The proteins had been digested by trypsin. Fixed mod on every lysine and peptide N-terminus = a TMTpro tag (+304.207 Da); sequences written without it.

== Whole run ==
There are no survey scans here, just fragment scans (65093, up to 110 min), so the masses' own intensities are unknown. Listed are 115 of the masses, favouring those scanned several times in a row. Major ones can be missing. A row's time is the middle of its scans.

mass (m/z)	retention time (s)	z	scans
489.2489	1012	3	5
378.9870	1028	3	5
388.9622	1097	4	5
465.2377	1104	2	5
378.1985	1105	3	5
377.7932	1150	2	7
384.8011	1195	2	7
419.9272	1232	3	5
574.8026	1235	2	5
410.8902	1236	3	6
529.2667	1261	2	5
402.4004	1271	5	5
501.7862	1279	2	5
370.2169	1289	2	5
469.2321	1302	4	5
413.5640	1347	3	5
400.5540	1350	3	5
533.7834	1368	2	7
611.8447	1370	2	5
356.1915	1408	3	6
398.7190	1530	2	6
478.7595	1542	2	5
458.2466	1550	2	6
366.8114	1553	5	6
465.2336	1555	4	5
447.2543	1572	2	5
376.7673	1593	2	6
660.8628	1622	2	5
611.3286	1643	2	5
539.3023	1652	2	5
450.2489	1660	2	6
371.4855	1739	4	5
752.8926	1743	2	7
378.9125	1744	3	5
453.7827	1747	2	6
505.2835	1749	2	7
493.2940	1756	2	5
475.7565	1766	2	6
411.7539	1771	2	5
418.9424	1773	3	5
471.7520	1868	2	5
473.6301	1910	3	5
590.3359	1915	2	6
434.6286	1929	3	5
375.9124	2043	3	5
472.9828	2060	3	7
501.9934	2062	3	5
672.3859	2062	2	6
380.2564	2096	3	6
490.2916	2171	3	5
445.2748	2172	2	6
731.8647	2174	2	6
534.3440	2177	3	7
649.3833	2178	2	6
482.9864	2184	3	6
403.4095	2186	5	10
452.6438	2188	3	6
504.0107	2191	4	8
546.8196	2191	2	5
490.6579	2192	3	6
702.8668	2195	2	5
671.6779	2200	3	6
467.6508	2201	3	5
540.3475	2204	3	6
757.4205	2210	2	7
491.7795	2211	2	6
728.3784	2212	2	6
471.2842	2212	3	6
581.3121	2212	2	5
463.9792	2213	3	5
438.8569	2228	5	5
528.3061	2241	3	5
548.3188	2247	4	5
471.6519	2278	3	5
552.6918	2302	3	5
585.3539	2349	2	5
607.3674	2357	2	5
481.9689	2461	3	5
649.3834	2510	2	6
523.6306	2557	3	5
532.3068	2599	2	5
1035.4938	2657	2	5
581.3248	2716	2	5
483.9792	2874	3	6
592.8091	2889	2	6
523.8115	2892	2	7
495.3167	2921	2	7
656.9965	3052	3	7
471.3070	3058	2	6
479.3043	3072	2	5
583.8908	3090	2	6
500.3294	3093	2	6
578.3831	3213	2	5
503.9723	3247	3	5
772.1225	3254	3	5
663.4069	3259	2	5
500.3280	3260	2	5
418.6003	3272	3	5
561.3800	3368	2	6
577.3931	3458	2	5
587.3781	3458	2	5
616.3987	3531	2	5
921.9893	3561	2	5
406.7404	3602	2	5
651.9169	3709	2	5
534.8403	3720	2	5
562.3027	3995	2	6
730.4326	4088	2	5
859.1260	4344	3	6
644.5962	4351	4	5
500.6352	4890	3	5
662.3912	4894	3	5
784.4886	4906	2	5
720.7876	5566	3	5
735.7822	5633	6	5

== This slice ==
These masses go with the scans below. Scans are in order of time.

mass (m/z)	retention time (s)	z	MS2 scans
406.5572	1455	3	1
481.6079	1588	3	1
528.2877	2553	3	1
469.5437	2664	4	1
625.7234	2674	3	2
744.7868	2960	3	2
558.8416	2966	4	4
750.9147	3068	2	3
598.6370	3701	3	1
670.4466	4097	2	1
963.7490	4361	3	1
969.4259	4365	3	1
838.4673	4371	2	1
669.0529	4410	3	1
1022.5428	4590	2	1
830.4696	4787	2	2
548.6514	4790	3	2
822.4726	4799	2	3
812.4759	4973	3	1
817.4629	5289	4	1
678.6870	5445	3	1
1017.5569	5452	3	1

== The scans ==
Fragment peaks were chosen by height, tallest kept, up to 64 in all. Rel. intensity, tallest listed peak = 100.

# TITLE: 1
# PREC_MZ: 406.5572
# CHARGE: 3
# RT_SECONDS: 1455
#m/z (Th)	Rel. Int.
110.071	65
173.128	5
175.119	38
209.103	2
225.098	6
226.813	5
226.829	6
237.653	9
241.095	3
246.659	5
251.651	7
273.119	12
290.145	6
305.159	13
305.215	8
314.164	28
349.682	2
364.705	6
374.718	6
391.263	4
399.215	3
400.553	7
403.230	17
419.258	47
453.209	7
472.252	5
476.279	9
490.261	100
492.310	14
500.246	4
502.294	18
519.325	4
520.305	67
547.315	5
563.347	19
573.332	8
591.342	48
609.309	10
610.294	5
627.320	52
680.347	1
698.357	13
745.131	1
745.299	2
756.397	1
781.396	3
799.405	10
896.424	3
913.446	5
Peptide call: NTAHSLDR [99%]
Interpreted peaks:
immonium H 110.071
y1 175.119
internal-AH 209.103
internal-HS 225.098
y2-NH3 273.119
y2 290.145
y5-H2O++ 305.159
intact tag 305.215
y5++ 314.164
y6++ 349.682
b4++ 364.705
a1 391.263
b5-H2O++ 399.215
precursor-H2O+++ 400.553
y3 403.230
b1 419.258
internal-HSLD 453.209
y4-H2O 472.252
y4 490.261
a2 492.310
b2-H2O 502.294
b2 520.305
a3 563.347
b3-H2O 573.332
b3 591.342
y5-H2O 609.309
y5-NH3 610.294
y5 627.320
y6-H2O 680.347
y6 698.357
y7-H2O 781.396
y7 799.405

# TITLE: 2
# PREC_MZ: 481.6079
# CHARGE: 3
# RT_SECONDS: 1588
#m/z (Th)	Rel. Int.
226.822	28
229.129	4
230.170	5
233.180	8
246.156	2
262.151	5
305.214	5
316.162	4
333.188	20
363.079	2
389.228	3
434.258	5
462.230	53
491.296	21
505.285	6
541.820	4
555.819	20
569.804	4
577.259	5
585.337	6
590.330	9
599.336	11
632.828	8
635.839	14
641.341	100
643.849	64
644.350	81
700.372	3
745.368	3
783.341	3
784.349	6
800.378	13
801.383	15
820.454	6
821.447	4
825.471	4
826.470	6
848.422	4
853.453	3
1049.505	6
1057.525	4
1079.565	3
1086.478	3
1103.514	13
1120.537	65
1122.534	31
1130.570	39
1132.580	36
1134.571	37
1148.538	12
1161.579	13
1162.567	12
Peptide call: EKDESAR [99%]
Interpreted peaks:
y2-NH3 229.129
y2 246.156
intact tag 305.214
y3-NH3 316.162
y3 333.188
b1 434.258
y4 462.230
b3++ 491.296
y6++ 505.285
b4++ 555.819
y5 577.259
b5-H2O++ 590.330
b5++ 599.336

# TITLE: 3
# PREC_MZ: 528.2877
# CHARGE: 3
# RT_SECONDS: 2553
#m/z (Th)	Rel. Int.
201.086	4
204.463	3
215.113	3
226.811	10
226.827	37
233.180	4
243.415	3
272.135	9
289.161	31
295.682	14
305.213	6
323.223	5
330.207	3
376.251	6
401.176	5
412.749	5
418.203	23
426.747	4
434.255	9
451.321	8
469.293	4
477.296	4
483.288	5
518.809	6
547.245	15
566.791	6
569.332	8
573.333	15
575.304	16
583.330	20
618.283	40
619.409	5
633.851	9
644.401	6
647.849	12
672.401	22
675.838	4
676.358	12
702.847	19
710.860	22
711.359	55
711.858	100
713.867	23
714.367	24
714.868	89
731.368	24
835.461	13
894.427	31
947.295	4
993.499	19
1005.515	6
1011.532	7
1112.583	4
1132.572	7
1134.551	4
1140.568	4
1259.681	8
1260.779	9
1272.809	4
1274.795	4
Peptide call: ERVYLAEEGGR [99%]
Interpreted peaks:
internal-AE 201.086
y2-NH3 215.113
y3-NH3 272.135
y3 289.161
b2++ 295.682
intact tag 305.213
y4-NH3 401.176
y4 418.203
b4++ 426.747
b1 434.255
b5++ 483.288
b6++ 518.809
y5 547.245
y10-NH3++ 566.791
b2-NH3 573.333
y10++ 575.304
b7++ 583.330
y6 618.283
b8++ 647.849
b3-NH3 672.401
b9++ 676.358
y7 731.368
b4-NH3 835.461
y8 894.427
y9 993.499
y10-NH3 1132.572

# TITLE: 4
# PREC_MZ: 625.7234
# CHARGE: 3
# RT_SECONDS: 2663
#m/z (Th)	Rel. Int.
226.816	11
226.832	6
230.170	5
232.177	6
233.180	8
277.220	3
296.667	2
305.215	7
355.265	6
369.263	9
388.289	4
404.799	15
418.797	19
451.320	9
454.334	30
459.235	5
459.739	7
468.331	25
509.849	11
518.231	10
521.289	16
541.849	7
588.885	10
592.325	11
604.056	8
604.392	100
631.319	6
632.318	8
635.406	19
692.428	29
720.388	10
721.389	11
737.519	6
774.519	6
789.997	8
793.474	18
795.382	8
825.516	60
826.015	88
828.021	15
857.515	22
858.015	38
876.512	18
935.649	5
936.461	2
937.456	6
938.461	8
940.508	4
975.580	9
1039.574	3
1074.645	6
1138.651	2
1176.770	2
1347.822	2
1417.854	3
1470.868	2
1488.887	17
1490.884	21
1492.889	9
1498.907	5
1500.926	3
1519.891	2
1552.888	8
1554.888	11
Peptide call: KVVM(ox)TGPSK [99%]
Interpreted peaks:
intact tag 305.215
b1++ 369.263
b2++ 418.797
y1 451.320
b3++ 468.331
b4++ 541.849
precursor-CH4SO+++ 604.392
y3 635.406
y4 692.428
b1 737.519
y5 793.474
y6-CH4SO 876.512
b3 935.649
y6 940.508
y7-CH4SO 975.580
y7 1039.574
y8-CH4SO 1074.645
y8 1138.651
b6-CH4SO 1176.770
Probably co-isolated: TDAQNTAAYIGNGDR, 3+, precursor 624.31. Ions: y5 518.231, b2 521.289, b3 592.325, y6 631.319, b4 720.388, y9 936.461

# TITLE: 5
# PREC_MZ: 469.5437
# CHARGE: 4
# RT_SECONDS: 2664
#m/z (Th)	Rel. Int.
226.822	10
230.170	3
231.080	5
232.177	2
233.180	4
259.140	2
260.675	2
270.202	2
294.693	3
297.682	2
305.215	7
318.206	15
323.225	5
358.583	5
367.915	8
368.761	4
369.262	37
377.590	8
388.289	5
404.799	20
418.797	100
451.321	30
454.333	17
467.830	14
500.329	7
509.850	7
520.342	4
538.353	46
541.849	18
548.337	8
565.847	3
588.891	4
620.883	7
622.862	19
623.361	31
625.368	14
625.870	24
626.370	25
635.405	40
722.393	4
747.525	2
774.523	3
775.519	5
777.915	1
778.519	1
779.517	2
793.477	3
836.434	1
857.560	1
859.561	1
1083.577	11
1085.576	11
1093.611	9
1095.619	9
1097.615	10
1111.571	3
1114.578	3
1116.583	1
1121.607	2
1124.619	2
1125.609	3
The same neutral mass as scan 4, in a different charge state and at about the same time. Recurring here: that scan's b1++, b2++, b4++, y1, y3 and y5.
Peptide call: KVVM(ox)TGPSK [99%]
Interpreted peaks:
y2-H2O++ 260.675
intact tag 305.215
y3++ 318.206
b1++ 369.262
b2++ 418.797
y1 451.321
y2-H2O 520.342
y2 538.353
b4++ 541.849
b6++ 620.883
y3 635.405
y5 793.477

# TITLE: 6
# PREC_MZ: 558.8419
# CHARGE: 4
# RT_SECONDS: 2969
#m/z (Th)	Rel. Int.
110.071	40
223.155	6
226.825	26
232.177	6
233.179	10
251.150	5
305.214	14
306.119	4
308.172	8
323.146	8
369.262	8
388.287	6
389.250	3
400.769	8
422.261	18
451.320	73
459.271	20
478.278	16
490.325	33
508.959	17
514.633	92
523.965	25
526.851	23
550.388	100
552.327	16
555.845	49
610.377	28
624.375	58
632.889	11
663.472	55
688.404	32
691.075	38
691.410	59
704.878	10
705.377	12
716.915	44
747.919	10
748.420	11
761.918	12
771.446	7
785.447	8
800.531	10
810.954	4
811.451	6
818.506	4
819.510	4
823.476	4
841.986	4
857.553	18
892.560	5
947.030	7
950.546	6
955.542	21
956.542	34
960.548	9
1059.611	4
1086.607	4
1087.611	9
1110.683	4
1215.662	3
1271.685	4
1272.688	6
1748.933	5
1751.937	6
Peptide call: KLEMHQGHLVK [99%]
Interpreted peaks:
immonium H 110.071
internal-HL-CO 223.155
internal-HL 251.150
intact tag 305.214
internal-GHL 308.172
internal-HQG 323.146
b1++ 369.262
y4++ 400.769
y1 451.320
b6+++ 459.271
b7+++ 478.278
b3++ 490.325
b8+++ 523.965
y2 550.388
b4++ 555.845
b5++ 624.375
y3 663.472
b6++ 688.404
b7++ 716.915
y10++ 748.420
b8++ 785.447
y4 800.531
b9++ 841.986
y5 857.553
b4 1110.683

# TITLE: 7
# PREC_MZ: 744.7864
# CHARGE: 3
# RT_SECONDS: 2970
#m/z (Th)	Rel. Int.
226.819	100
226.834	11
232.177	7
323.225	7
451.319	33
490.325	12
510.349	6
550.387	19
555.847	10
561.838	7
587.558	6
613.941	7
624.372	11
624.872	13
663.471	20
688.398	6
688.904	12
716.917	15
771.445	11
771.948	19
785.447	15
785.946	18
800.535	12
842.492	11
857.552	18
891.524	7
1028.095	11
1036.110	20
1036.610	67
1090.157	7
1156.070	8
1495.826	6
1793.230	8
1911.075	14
The same neutral mass as scan 6, at another charge and at about the same time. Shared peaks include scan 6's b6++, b7++, b8++, y1, y2, y3, y4 and y5.
Peptide call: KLEMHQGHLVK [99%]
Interpreted peaks:
y1 451.319
b3++ 490.325
y2 550.387
b4++ 555.847
y7++ 561.838
b5++ 624.372
b5++ M+1 624.872
y3 663.471
b6++ 688.398
b7++ 716.917
b8++ 785.447
b8++ M+1 785.946
y4 800.535
y5 857.552
b10++ 891.524
y10 1495.826

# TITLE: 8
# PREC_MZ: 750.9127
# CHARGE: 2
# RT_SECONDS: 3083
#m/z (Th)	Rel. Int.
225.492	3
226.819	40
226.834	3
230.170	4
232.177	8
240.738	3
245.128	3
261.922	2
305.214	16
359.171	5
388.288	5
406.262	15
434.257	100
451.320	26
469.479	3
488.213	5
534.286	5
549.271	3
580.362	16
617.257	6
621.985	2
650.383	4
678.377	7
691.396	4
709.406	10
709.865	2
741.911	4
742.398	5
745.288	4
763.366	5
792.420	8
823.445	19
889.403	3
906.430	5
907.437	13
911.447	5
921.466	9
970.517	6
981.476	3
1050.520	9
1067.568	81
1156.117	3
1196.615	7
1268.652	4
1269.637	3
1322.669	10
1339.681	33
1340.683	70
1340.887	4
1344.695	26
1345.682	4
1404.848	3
Peptide call: EPFNEEK [99%]
Interpreted peaks:
internal-PF 245.128
intact tag 305.214
internal-PFN 359.171
a1 406.262
b1 434.257
y1 451.320
internal-PFNE 488.213
y6++ 534.286
y2 580.362
internal-PFNEE 617.257
a3 650.383
b3 678.377
y3-H2O 691.396
y3 709.406
precursor-H2O++ 741.911
precursor-NH3++ 742.398
b4 792.420
y4 823.445
b5 921.466
y5 970.517
y6 1067.568

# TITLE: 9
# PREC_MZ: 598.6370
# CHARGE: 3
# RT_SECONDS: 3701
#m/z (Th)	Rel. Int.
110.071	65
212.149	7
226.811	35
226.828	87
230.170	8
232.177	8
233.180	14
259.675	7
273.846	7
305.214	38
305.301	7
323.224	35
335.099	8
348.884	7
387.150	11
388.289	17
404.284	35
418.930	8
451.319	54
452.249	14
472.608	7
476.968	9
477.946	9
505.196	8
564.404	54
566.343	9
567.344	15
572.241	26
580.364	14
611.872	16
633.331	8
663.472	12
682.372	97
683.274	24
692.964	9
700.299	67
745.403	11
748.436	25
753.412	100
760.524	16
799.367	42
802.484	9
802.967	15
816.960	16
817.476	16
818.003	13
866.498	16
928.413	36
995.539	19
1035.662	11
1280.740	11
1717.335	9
Peptide call: VYDALEVQNGN(-nh3)ER [35%] or VYDALEVQN(-nh3)GNER [30%] or other [35%]
Interpreted peaks, taking the likeliest candidate:
intact tag 305.214
b1 404.284
b2 567.344
y5 572.241
b3 682.372
y6-NH3 683.274
y6 700.299
b4 753.412
y7 799.367
b5 866.498
y8 928.413
b6 995.539

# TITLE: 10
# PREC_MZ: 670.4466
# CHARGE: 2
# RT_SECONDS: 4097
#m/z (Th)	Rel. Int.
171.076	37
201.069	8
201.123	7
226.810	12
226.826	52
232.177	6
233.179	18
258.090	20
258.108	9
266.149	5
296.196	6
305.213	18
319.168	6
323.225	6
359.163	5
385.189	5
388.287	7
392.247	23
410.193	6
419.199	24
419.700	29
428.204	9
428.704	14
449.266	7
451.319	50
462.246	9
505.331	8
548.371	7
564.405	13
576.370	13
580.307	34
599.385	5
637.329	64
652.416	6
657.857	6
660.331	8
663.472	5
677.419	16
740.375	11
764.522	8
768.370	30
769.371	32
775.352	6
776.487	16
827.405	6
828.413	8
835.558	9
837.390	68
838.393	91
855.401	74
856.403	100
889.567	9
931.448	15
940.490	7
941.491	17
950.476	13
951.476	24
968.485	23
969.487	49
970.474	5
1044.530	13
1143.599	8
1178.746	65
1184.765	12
Peptide call: SIATVLK [90%]
Interpreted peaks:
intact tag 305.213
b1 392.247
y1 451.319
b2 505.331
a3 548.371
y2 564.405
b3 576.370
y3 663.472
b4 677.419
y4 764.522
b5 776.487
y5 835.558
b6 889.567

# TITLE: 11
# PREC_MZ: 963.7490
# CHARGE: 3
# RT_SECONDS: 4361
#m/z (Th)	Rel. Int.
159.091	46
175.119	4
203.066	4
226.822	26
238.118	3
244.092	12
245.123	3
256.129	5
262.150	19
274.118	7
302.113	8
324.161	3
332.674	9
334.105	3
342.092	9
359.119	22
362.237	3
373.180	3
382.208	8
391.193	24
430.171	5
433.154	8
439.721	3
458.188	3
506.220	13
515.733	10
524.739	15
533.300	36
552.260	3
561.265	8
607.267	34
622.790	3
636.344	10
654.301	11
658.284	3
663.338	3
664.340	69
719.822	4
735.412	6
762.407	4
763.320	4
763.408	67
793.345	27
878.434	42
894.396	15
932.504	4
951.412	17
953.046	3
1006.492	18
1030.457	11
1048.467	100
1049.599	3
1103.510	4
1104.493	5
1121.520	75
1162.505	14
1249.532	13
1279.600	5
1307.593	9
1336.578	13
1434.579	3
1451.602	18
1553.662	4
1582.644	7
Peptide call: GGNMVDQDWMDSSNPGTWTDESR [99%]
Interpreted peaks:
immonium W 159.091
y1 175.119
internal-DS 203.066
internal-PGT-H2O 238.118
internal-DQ 244.092
y2-NH3 245.123
internal-PGT 256.129
y2 262.150
internal-DW-CO 274.118
internal-DW 302.113
internal-MDS 334.105
internal-DQD 359.119
b1 362.237
y3-H2O 373.180
y3 391.193
internal-QDW 430.171
internal-DWM 433.154
internal-VDQD 458.188
y4 506.220
y9-H2O++ 515.733
y9++ 524.739
b3 533.300
y5 607.267
a4 636.344
internal-PGTWTD 658.284
b4 664.340
a5 735.412
b5 763.408
y6 793.345
b6 878.434
y7 894.396
y8 951.412
b7 1006.492
y9-H2O 1030.457
y9 1048.467
b8-H2O 1103.510
b8-NH3 1104.493
b8 1121.520
y10 1162.505
y11 1249.532
a9 1279.600
b9 1307.593
y12 1336.578
y13-NH3 1434.579
y13 1451.602
b11 1553.662
y14 1582.644

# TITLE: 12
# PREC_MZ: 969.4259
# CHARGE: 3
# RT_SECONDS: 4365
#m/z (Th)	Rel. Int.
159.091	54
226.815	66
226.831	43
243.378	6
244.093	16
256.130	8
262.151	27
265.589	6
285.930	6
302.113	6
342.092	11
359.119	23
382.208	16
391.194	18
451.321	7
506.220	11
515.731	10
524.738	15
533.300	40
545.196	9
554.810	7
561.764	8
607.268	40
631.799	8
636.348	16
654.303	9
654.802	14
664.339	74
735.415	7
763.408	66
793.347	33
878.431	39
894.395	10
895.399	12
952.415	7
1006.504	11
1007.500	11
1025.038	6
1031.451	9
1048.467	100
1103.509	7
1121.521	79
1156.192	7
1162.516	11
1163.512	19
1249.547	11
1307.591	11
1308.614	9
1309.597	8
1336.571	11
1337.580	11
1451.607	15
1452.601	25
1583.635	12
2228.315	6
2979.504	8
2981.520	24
Peptide call: GGNMVDQDWM(ox)DSSNPGTWTDESR selected as M+1 [90%]
Interpreted peaks:
immonium W 159.091
internal-DQ 244.093
internal-PGT 256.130
y2 262.151
internal-DW 302.113
internal-DQD 359.119
y3 391.194
y4 506.220
y9-H2O++ 515.731
y9++ 524.738
b3 533.300
internal-DQDW 545.196
y5 607.268
a4 636.348
b4 664.339
a5 735.415
b5 763.408
y6 793.347
b6 878.431
y7 894.395
y7 M+1 895.399
y9-NH3 1031.451
y9 1048.467
b8-H2O 1103.509
b8 1121.521
y10 1162.516
y10 M+1 1163.512
y11 1249.547
b9 1307.591
y12 1336.571
y12 M+1 1337.580
y13 1451.607
y13 M+1 1452.601

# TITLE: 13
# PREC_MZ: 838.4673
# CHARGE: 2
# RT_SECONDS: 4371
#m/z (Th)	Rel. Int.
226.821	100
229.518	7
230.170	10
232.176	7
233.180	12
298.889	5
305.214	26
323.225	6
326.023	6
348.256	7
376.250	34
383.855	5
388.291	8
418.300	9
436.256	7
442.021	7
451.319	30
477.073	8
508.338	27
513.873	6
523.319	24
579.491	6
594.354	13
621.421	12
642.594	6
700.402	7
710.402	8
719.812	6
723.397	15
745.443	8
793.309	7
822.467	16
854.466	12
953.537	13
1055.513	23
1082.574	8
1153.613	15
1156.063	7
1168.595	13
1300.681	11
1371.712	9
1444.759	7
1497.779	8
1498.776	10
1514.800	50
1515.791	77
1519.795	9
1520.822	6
Peptide call: AFAENW(diox)LGK [90%]
Interpreted peaks:
intact tag 305.214
a1 348.256
b1 376.250
y1 451.319
y2 508.338
b2 523.319
b3 594.354
y3 621.421
b4 723.397
y4-NH3 822.467
y5 953.537
b6 1055.513
y6 1082.574
y7 1153.613
b7 1168.595
y8 1300.681

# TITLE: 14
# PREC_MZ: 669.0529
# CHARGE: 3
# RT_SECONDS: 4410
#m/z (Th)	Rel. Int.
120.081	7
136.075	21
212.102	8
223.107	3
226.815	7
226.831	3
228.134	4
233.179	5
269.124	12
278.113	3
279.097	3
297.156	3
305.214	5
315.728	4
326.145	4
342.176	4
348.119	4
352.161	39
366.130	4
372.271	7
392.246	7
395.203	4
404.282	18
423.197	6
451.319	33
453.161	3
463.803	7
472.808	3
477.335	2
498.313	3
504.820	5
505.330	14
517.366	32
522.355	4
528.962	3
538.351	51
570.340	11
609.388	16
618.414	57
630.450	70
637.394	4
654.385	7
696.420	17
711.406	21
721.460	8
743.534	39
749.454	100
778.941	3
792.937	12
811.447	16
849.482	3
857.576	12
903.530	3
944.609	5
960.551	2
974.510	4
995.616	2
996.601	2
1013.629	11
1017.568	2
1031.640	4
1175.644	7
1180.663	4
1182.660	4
Peptide call: VILLNSSYDSASK [99%]
Interpreted peaks:
immonium Y 136.075
internal-LN 228.134
internal-YD 279.097
intact tag 305.214
internal-SYD-H2O 348.119
internal-SYD 366.130
b1 404.282
y1 451.319
internal-SSYD 453.161
b2 517.366
y2 538.351
y3 609.388
b3 630.450
y4 696.420
b4 743.534
y5 811.447
b5 857.576
b6 944.609
y6 974.510
b7-H2O 1013.629
b7 1031.640

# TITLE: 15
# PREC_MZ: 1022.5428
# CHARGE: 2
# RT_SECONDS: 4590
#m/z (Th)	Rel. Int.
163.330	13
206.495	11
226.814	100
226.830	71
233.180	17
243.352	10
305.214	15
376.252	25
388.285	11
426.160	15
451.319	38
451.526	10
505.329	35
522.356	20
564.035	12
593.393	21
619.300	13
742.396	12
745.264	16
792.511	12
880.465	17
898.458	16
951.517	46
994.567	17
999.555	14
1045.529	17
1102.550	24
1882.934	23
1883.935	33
Peptide call: TSNYGAFGWYAAK [99%]
Interpreted peaks:
intact tag 305.214
y1 451.319
y2-NH3 505.329
y2 522.356
y3 593.393
b6 898.458
y6 999.555
b7 1045.529
b8 1102.550

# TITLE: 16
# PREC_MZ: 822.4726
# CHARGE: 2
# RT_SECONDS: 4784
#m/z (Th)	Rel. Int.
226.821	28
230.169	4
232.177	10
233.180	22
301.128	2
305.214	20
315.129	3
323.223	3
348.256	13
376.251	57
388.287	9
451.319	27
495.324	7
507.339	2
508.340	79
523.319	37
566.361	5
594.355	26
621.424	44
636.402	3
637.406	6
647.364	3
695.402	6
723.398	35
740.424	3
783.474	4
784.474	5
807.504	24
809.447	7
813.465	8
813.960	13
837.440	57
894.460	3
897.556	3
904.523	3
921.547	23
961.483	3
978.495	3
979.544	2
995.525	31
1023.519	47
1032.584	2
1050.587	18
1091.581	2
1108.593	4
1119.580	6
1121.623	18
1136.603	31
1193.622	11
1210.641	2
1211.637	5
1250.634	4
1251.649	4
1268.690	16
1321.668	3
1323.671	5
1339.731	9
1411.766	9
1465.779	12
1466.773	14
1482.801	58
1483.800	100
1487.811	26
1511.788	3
Relative to scan 13, this peptide measures about 31.99 Da lighter. Recurring here: scan 13's b1, b2, b3, b4, y1, y2 and y3. Shifted by that mass: scan 13's b6 to 1023.519, b7 to 1136.603, y5 to 921.547, y6 to 1050.587, y7 to 1121.623.
Peptide call: AFAENWLGK [99%]
Interpreted peaks:
internal-NW 301.128
intact tag 305.214
internal-AEN 315.129
a1 348.256
b1 376.251
y1 451.319
a2 495.324
y2 508.340
b2 523.319
a3 566.361
b3 594.355
y3 621.424
a4 695.402
b4 723.398
y4 807.504
a5 809.447
precursor-H2O++ 813.465
precursor-NH3++ 813.960
b5 837.440
y5-NH3 904.523
y5 921.547
a6 995.525
b6 1023.519
y6-H2O 1032.584
y6 1050.587
b7-NH3 1119.580
y7 1121.623
b7 1136.603
b8 1193.622
y8 1268.690

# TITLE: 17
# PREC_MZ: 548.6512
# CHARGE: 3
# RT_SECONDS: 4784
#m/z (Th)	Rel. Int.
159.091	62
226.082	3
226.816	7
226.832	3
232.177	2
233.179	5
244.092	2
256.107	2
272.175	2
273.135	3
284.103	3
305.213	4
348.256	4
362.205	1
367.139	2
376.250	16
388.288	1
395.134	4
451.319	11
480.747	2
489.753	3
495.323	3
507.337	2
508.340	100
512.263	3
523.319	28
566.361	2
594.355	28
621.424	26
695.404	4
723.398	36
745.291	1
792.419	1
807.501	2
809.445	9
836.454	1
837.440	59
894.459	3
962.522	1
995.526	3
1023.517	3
The same neutral mass as scan 16, at another charge and at about the same time. Recurring here: that scan's b3, b4, b5, b6, y1, y2, y3 and y4.
Peptide call: AFAENWLGK [99%]
Interpreted peaks:
immonium W 159.091
internal-EN-H2O 226.082
internal-EN 244.092
intact tag 305.213
a1 348.256
b1 376.250
y1 451.319
a2 495.323
y2 508.340
b2 523.319
a3 566.361
b3 594.355
y3 621.424
a4 695.404
b4 723.398
y4 807.501
a5 809.445
b5 837.440
a6 995.526
b6 1023.517

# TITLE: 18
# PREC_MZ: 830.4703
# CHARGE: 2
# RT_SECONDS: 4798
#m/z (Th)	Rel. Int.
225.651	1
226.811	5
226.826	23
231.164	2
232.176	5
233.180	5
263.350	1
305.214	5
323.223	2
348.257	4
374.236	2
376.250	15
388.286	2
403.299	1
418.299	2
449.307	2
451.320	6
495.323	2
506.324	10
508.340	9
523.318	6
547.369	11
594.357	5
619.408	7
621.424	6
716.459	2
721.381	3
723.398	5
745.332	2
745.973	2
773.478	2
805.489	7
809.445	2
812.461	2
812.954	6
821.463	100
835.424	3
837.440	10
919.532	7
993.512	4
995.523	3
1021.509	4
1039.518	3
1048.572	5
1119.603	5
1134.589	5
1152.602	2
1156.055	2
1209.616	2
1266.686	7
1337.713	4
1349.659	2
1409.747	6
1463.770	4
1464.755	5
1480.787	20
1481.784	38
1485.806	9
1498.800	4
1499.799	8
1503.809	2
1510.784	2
Against scan 17, this peptide measures about 15.99 Da heavier. Recurring here: scan 17's b1, b2, b3, b4, b5, y1, y2 and y3. Moved by the same mass: that scan's b6 to 1039.518.
Peptide call: AFAENW(ox)LGK [90%]
Interpreted peaks:
intact tag 305.214
a1 348.257
b1 376.250
y1 451.320
a2 495.323
y2 508.340
b2 523.318
b3 594.357
y3 621.424
b4 723.398
y4-H2O 805.489
a5 809.445
precursor-H2O++ 821.463
b5 837.440
b6-H2O 1021.509
b6 1039.518
y6-H2O 1048.572
y7-H2O 1119.603
b7-H2O 1134.589
b7 1152.602
b8 1209.616
y8-H2O 1266.686

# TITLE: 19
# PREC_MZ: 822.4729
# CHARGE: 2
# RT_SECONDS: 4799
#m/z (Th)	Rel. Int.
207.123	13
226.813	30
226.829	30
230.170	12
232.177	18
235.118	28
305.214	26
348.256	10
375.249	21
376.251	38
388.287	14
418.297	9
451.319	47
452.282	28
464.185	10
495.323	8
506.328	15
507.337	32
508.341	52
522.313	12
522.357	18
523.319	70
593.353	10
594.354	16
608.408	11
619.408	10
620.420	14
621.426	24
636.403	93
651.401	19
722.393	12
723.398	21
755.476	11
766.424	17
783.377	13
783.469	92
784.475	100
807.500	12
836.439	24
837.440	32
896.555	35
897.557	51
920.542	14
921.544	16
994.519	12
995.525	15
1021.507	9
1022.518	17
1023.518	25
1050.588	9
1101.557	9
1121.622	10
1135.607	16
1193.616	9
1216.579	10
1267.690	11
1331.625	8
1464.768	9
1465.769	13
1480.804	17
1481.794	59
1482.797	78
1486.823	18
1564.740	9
Same neutral mass as scan 17, at another charge and at about the same time. Shared peaks include that scan's b3, b4, b5, b6, y1, y2, y3 and y4.
Peptide call: AFAENWLGK [99%]
Interpreted peaks:
intact tag 305.214
a1 348.256
b1 376.251
y1 451.319
a2 495.323
y2 508.341
b2 523.319
b3 594.354
y3 621.426
b4 723.398
y4 807.500
b5 837.440
y5 921.544
a6 995.525
b6 1023.518
y6 1050.588
y7 1121.622
b8 1193.616

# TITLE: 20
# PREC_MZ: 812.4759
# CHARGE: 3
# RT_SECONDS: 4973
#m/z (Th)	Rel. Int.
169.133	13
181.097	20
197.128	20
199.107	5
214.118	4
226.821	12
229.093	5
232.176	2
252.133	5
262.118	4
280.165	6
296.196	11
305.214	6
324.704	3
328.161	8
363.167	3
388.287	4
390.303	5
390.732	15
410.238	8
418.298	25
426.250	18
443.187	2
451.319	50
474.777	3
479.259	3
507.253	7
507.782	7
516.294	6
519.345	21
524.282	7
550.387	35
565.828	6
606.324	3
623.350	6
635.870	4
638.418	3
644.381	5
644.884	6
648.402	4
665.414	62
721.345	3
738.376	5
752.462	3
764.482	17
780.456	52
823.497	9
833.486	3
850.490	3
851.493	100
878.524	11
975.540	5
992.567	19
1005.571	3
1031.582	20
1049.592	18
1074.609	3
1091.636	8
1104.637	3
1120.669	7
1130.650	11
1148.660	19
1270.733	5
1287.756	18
Peptide call: ITFNAPTVPVVNNVDVK [99%]
Interpreted peaks:
internal-VP-CO 169.133
internal-PT-H2O 181.097
internal-VP 197.128
internal-PT 199.107
internal-VN 214.118
internal-NN 229.093
internal-FN 262.118
internal-VPV 296.196
intact tag 305.214
internal-VNN 328.161
internal-TFN 363.167
a1 390.303
internal-PVVN 410.238
b1 418.298
internal-NNVD 443.187
y1 451.319
b2 519.345
internal-PVVNN 524.282
y2 550.387
internal-PVVNNV 623.350
y9-NH3++ 635.870
a3 638.418
y9++ 644.381
y9++ M+1 644.884
b3-H2O 648.402
y3 665.414
a4 752.462
y4 764.482
b4 780.456
a5 823.497
b5-H2O 833.486
b5 851.493
y5 878.524
y6-NH3 975.540
y6 992.567
b7-H2O 1031.582
b7 1049.592
y7-NH3 1074.609
y7 1091.636
a8 1120.669
b8-H2O 1130.650
b8 1148.660
y9-NH3 1270.733
y9 1287.756

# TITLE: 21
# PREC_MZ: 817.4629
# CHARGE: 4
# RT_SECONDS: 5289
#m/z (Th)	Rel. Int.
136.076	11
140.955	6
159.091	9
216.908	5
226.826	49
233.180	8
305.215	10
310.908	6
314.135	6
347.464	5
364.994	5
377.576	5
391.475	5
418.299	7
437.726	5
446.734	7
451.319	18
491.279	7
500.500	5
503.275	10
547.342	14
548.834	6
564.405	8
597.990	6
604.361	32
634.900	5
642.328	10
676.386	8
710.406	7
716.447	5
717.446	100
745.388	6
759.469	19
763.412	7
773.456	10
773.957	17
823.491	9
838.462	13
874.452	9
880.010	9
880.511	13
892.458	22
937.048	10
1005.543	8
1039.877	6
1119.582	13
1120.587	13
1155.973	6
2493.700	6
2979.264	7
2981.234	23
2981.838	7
Peptide call: IEESEINYLLNVYNTHFKK [99%]
Interpreted peaks:
immonium Y 136.076
intact tag 305.215
b1 418.299
y1 451.319
b2 547.342
y5++ 634.900
b3 676.386
b4 763.412
y7++ 773.456
y7++ M+1 773.957
b5-H2O 874.452
y9++ 880.010
y9++ M+1 880.511
b5 892.458
b6 1005.543
b7 1119.582
b7 M+1 1120.587

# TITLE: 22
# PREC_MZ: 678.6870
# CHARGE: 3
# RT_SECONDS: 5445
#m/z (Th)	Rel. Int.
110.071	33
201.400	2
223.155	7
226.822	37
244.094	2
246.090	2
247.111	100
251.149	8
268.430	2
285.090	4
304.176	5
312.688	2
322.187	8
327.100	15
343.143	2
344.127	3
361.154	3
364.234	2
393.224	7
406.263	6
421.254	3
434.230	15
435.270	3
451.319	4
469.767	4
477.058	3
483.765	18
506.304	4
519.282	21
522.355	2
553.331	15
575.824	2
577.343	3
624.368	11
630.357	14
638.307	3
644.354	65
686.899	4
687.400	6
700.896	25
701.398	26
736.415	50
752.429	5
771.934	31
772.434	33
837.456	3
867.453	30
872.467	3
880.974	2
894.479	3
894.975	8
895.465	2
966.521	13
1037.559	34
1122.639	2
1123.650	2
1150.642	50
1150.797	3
Peptide call: TFAQDVALHIAAMNPM [99%]
Interpreted peaks:
immonium H 110.071
internal-LH-CO 223.155
internal-QD 244.094
internal-MN 246.090
y2 247.111
internal-LH 251.149
internal-ALH 322.187
y3-H2O 343.143
y3-NH3 344.127
y3 361.154
internal-LHI 364.234
internal-HIAA 393.224
b1 406.263
internal-VALH 421.254
internal-ALHI 435.270
b2 553.331
b3 624.368
b9++ 644.354
b10++ 700.896
b10++ M+1 701.398
b11++ 736.415
b4 752.429
b12++ 771.934
b12++ M+1 772.434
b13++ 837.456
b5 867.453
b14++ 894.479
b6 966.521
b7 1037.559
b8 1150.642

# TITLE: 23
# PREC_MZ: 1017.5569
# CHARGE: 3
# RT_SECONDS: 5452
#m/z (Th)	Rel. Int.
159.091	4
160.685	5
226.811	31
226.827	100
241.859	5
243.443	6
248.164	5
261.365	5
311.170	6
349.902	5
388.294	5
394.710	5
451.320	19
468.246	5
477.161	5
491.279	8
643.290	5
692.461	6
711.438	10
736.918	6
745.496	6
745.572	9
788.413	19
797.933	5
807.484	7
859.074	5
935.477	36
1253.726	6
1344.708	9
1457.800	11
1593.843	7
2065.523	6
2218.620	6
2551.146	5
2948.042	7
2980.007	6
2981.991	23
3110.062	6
Peptide call: GQ(deam)PAEFPVGGVIPGWTEALQLM(ox)K [85%] or other [15%]
Interpreted peaks:
immonium W 159.091
internal-PVGG 311.170
y1 451.320
b2 491.279
y3 711.438
b5 788.413
b6 935.477
b11 1344.708
b12 1457.800
y11 1593.843

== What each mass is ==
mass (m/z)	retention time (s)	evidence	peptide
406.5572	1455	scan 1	NTAHSLDR
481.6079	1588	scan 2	EKDESAR
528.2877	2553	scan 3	ERVYLAEEGGR
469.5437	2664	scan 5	KVVM(ox)TGPSK
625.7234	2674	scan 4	KVVM(ox)TGPSK
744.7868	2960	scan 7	KLEMHQGHLVK
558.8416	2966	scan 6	KLEMHQGHLVK
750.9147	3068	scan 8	EPFNEEK
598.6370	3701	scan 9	VYDALEVQNGN(-nh3)ER (only a guess)
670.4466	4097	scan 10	SIATVLK
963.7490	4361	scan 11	GGNMVDQDWMDSSNPGTWTDESR
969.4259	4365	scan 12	GGNMVDQDWM(ox)DSSNPGTWTDESR selected as M+1
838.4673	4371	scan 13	AFAENW(diox)LGK
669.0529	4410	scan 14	VILLNSSYDSASK
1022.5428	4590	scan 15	TSNYGAFGWYAAK
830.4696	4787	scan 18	AFAENW(ox)LGK
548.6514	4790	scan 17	AFAENWLGK
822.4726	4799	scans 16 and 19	AFAENWLGK
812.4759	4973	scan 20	ITFNAPTVPVVNNVDVK
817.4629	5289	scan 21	IEESEINYLLNVYNTHFKK
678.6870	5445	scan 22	TFAQDVALHIAAMNPM
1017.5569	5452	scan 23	GQ(deam)PAEFPVGGVIPGWTEALQLM(ox)K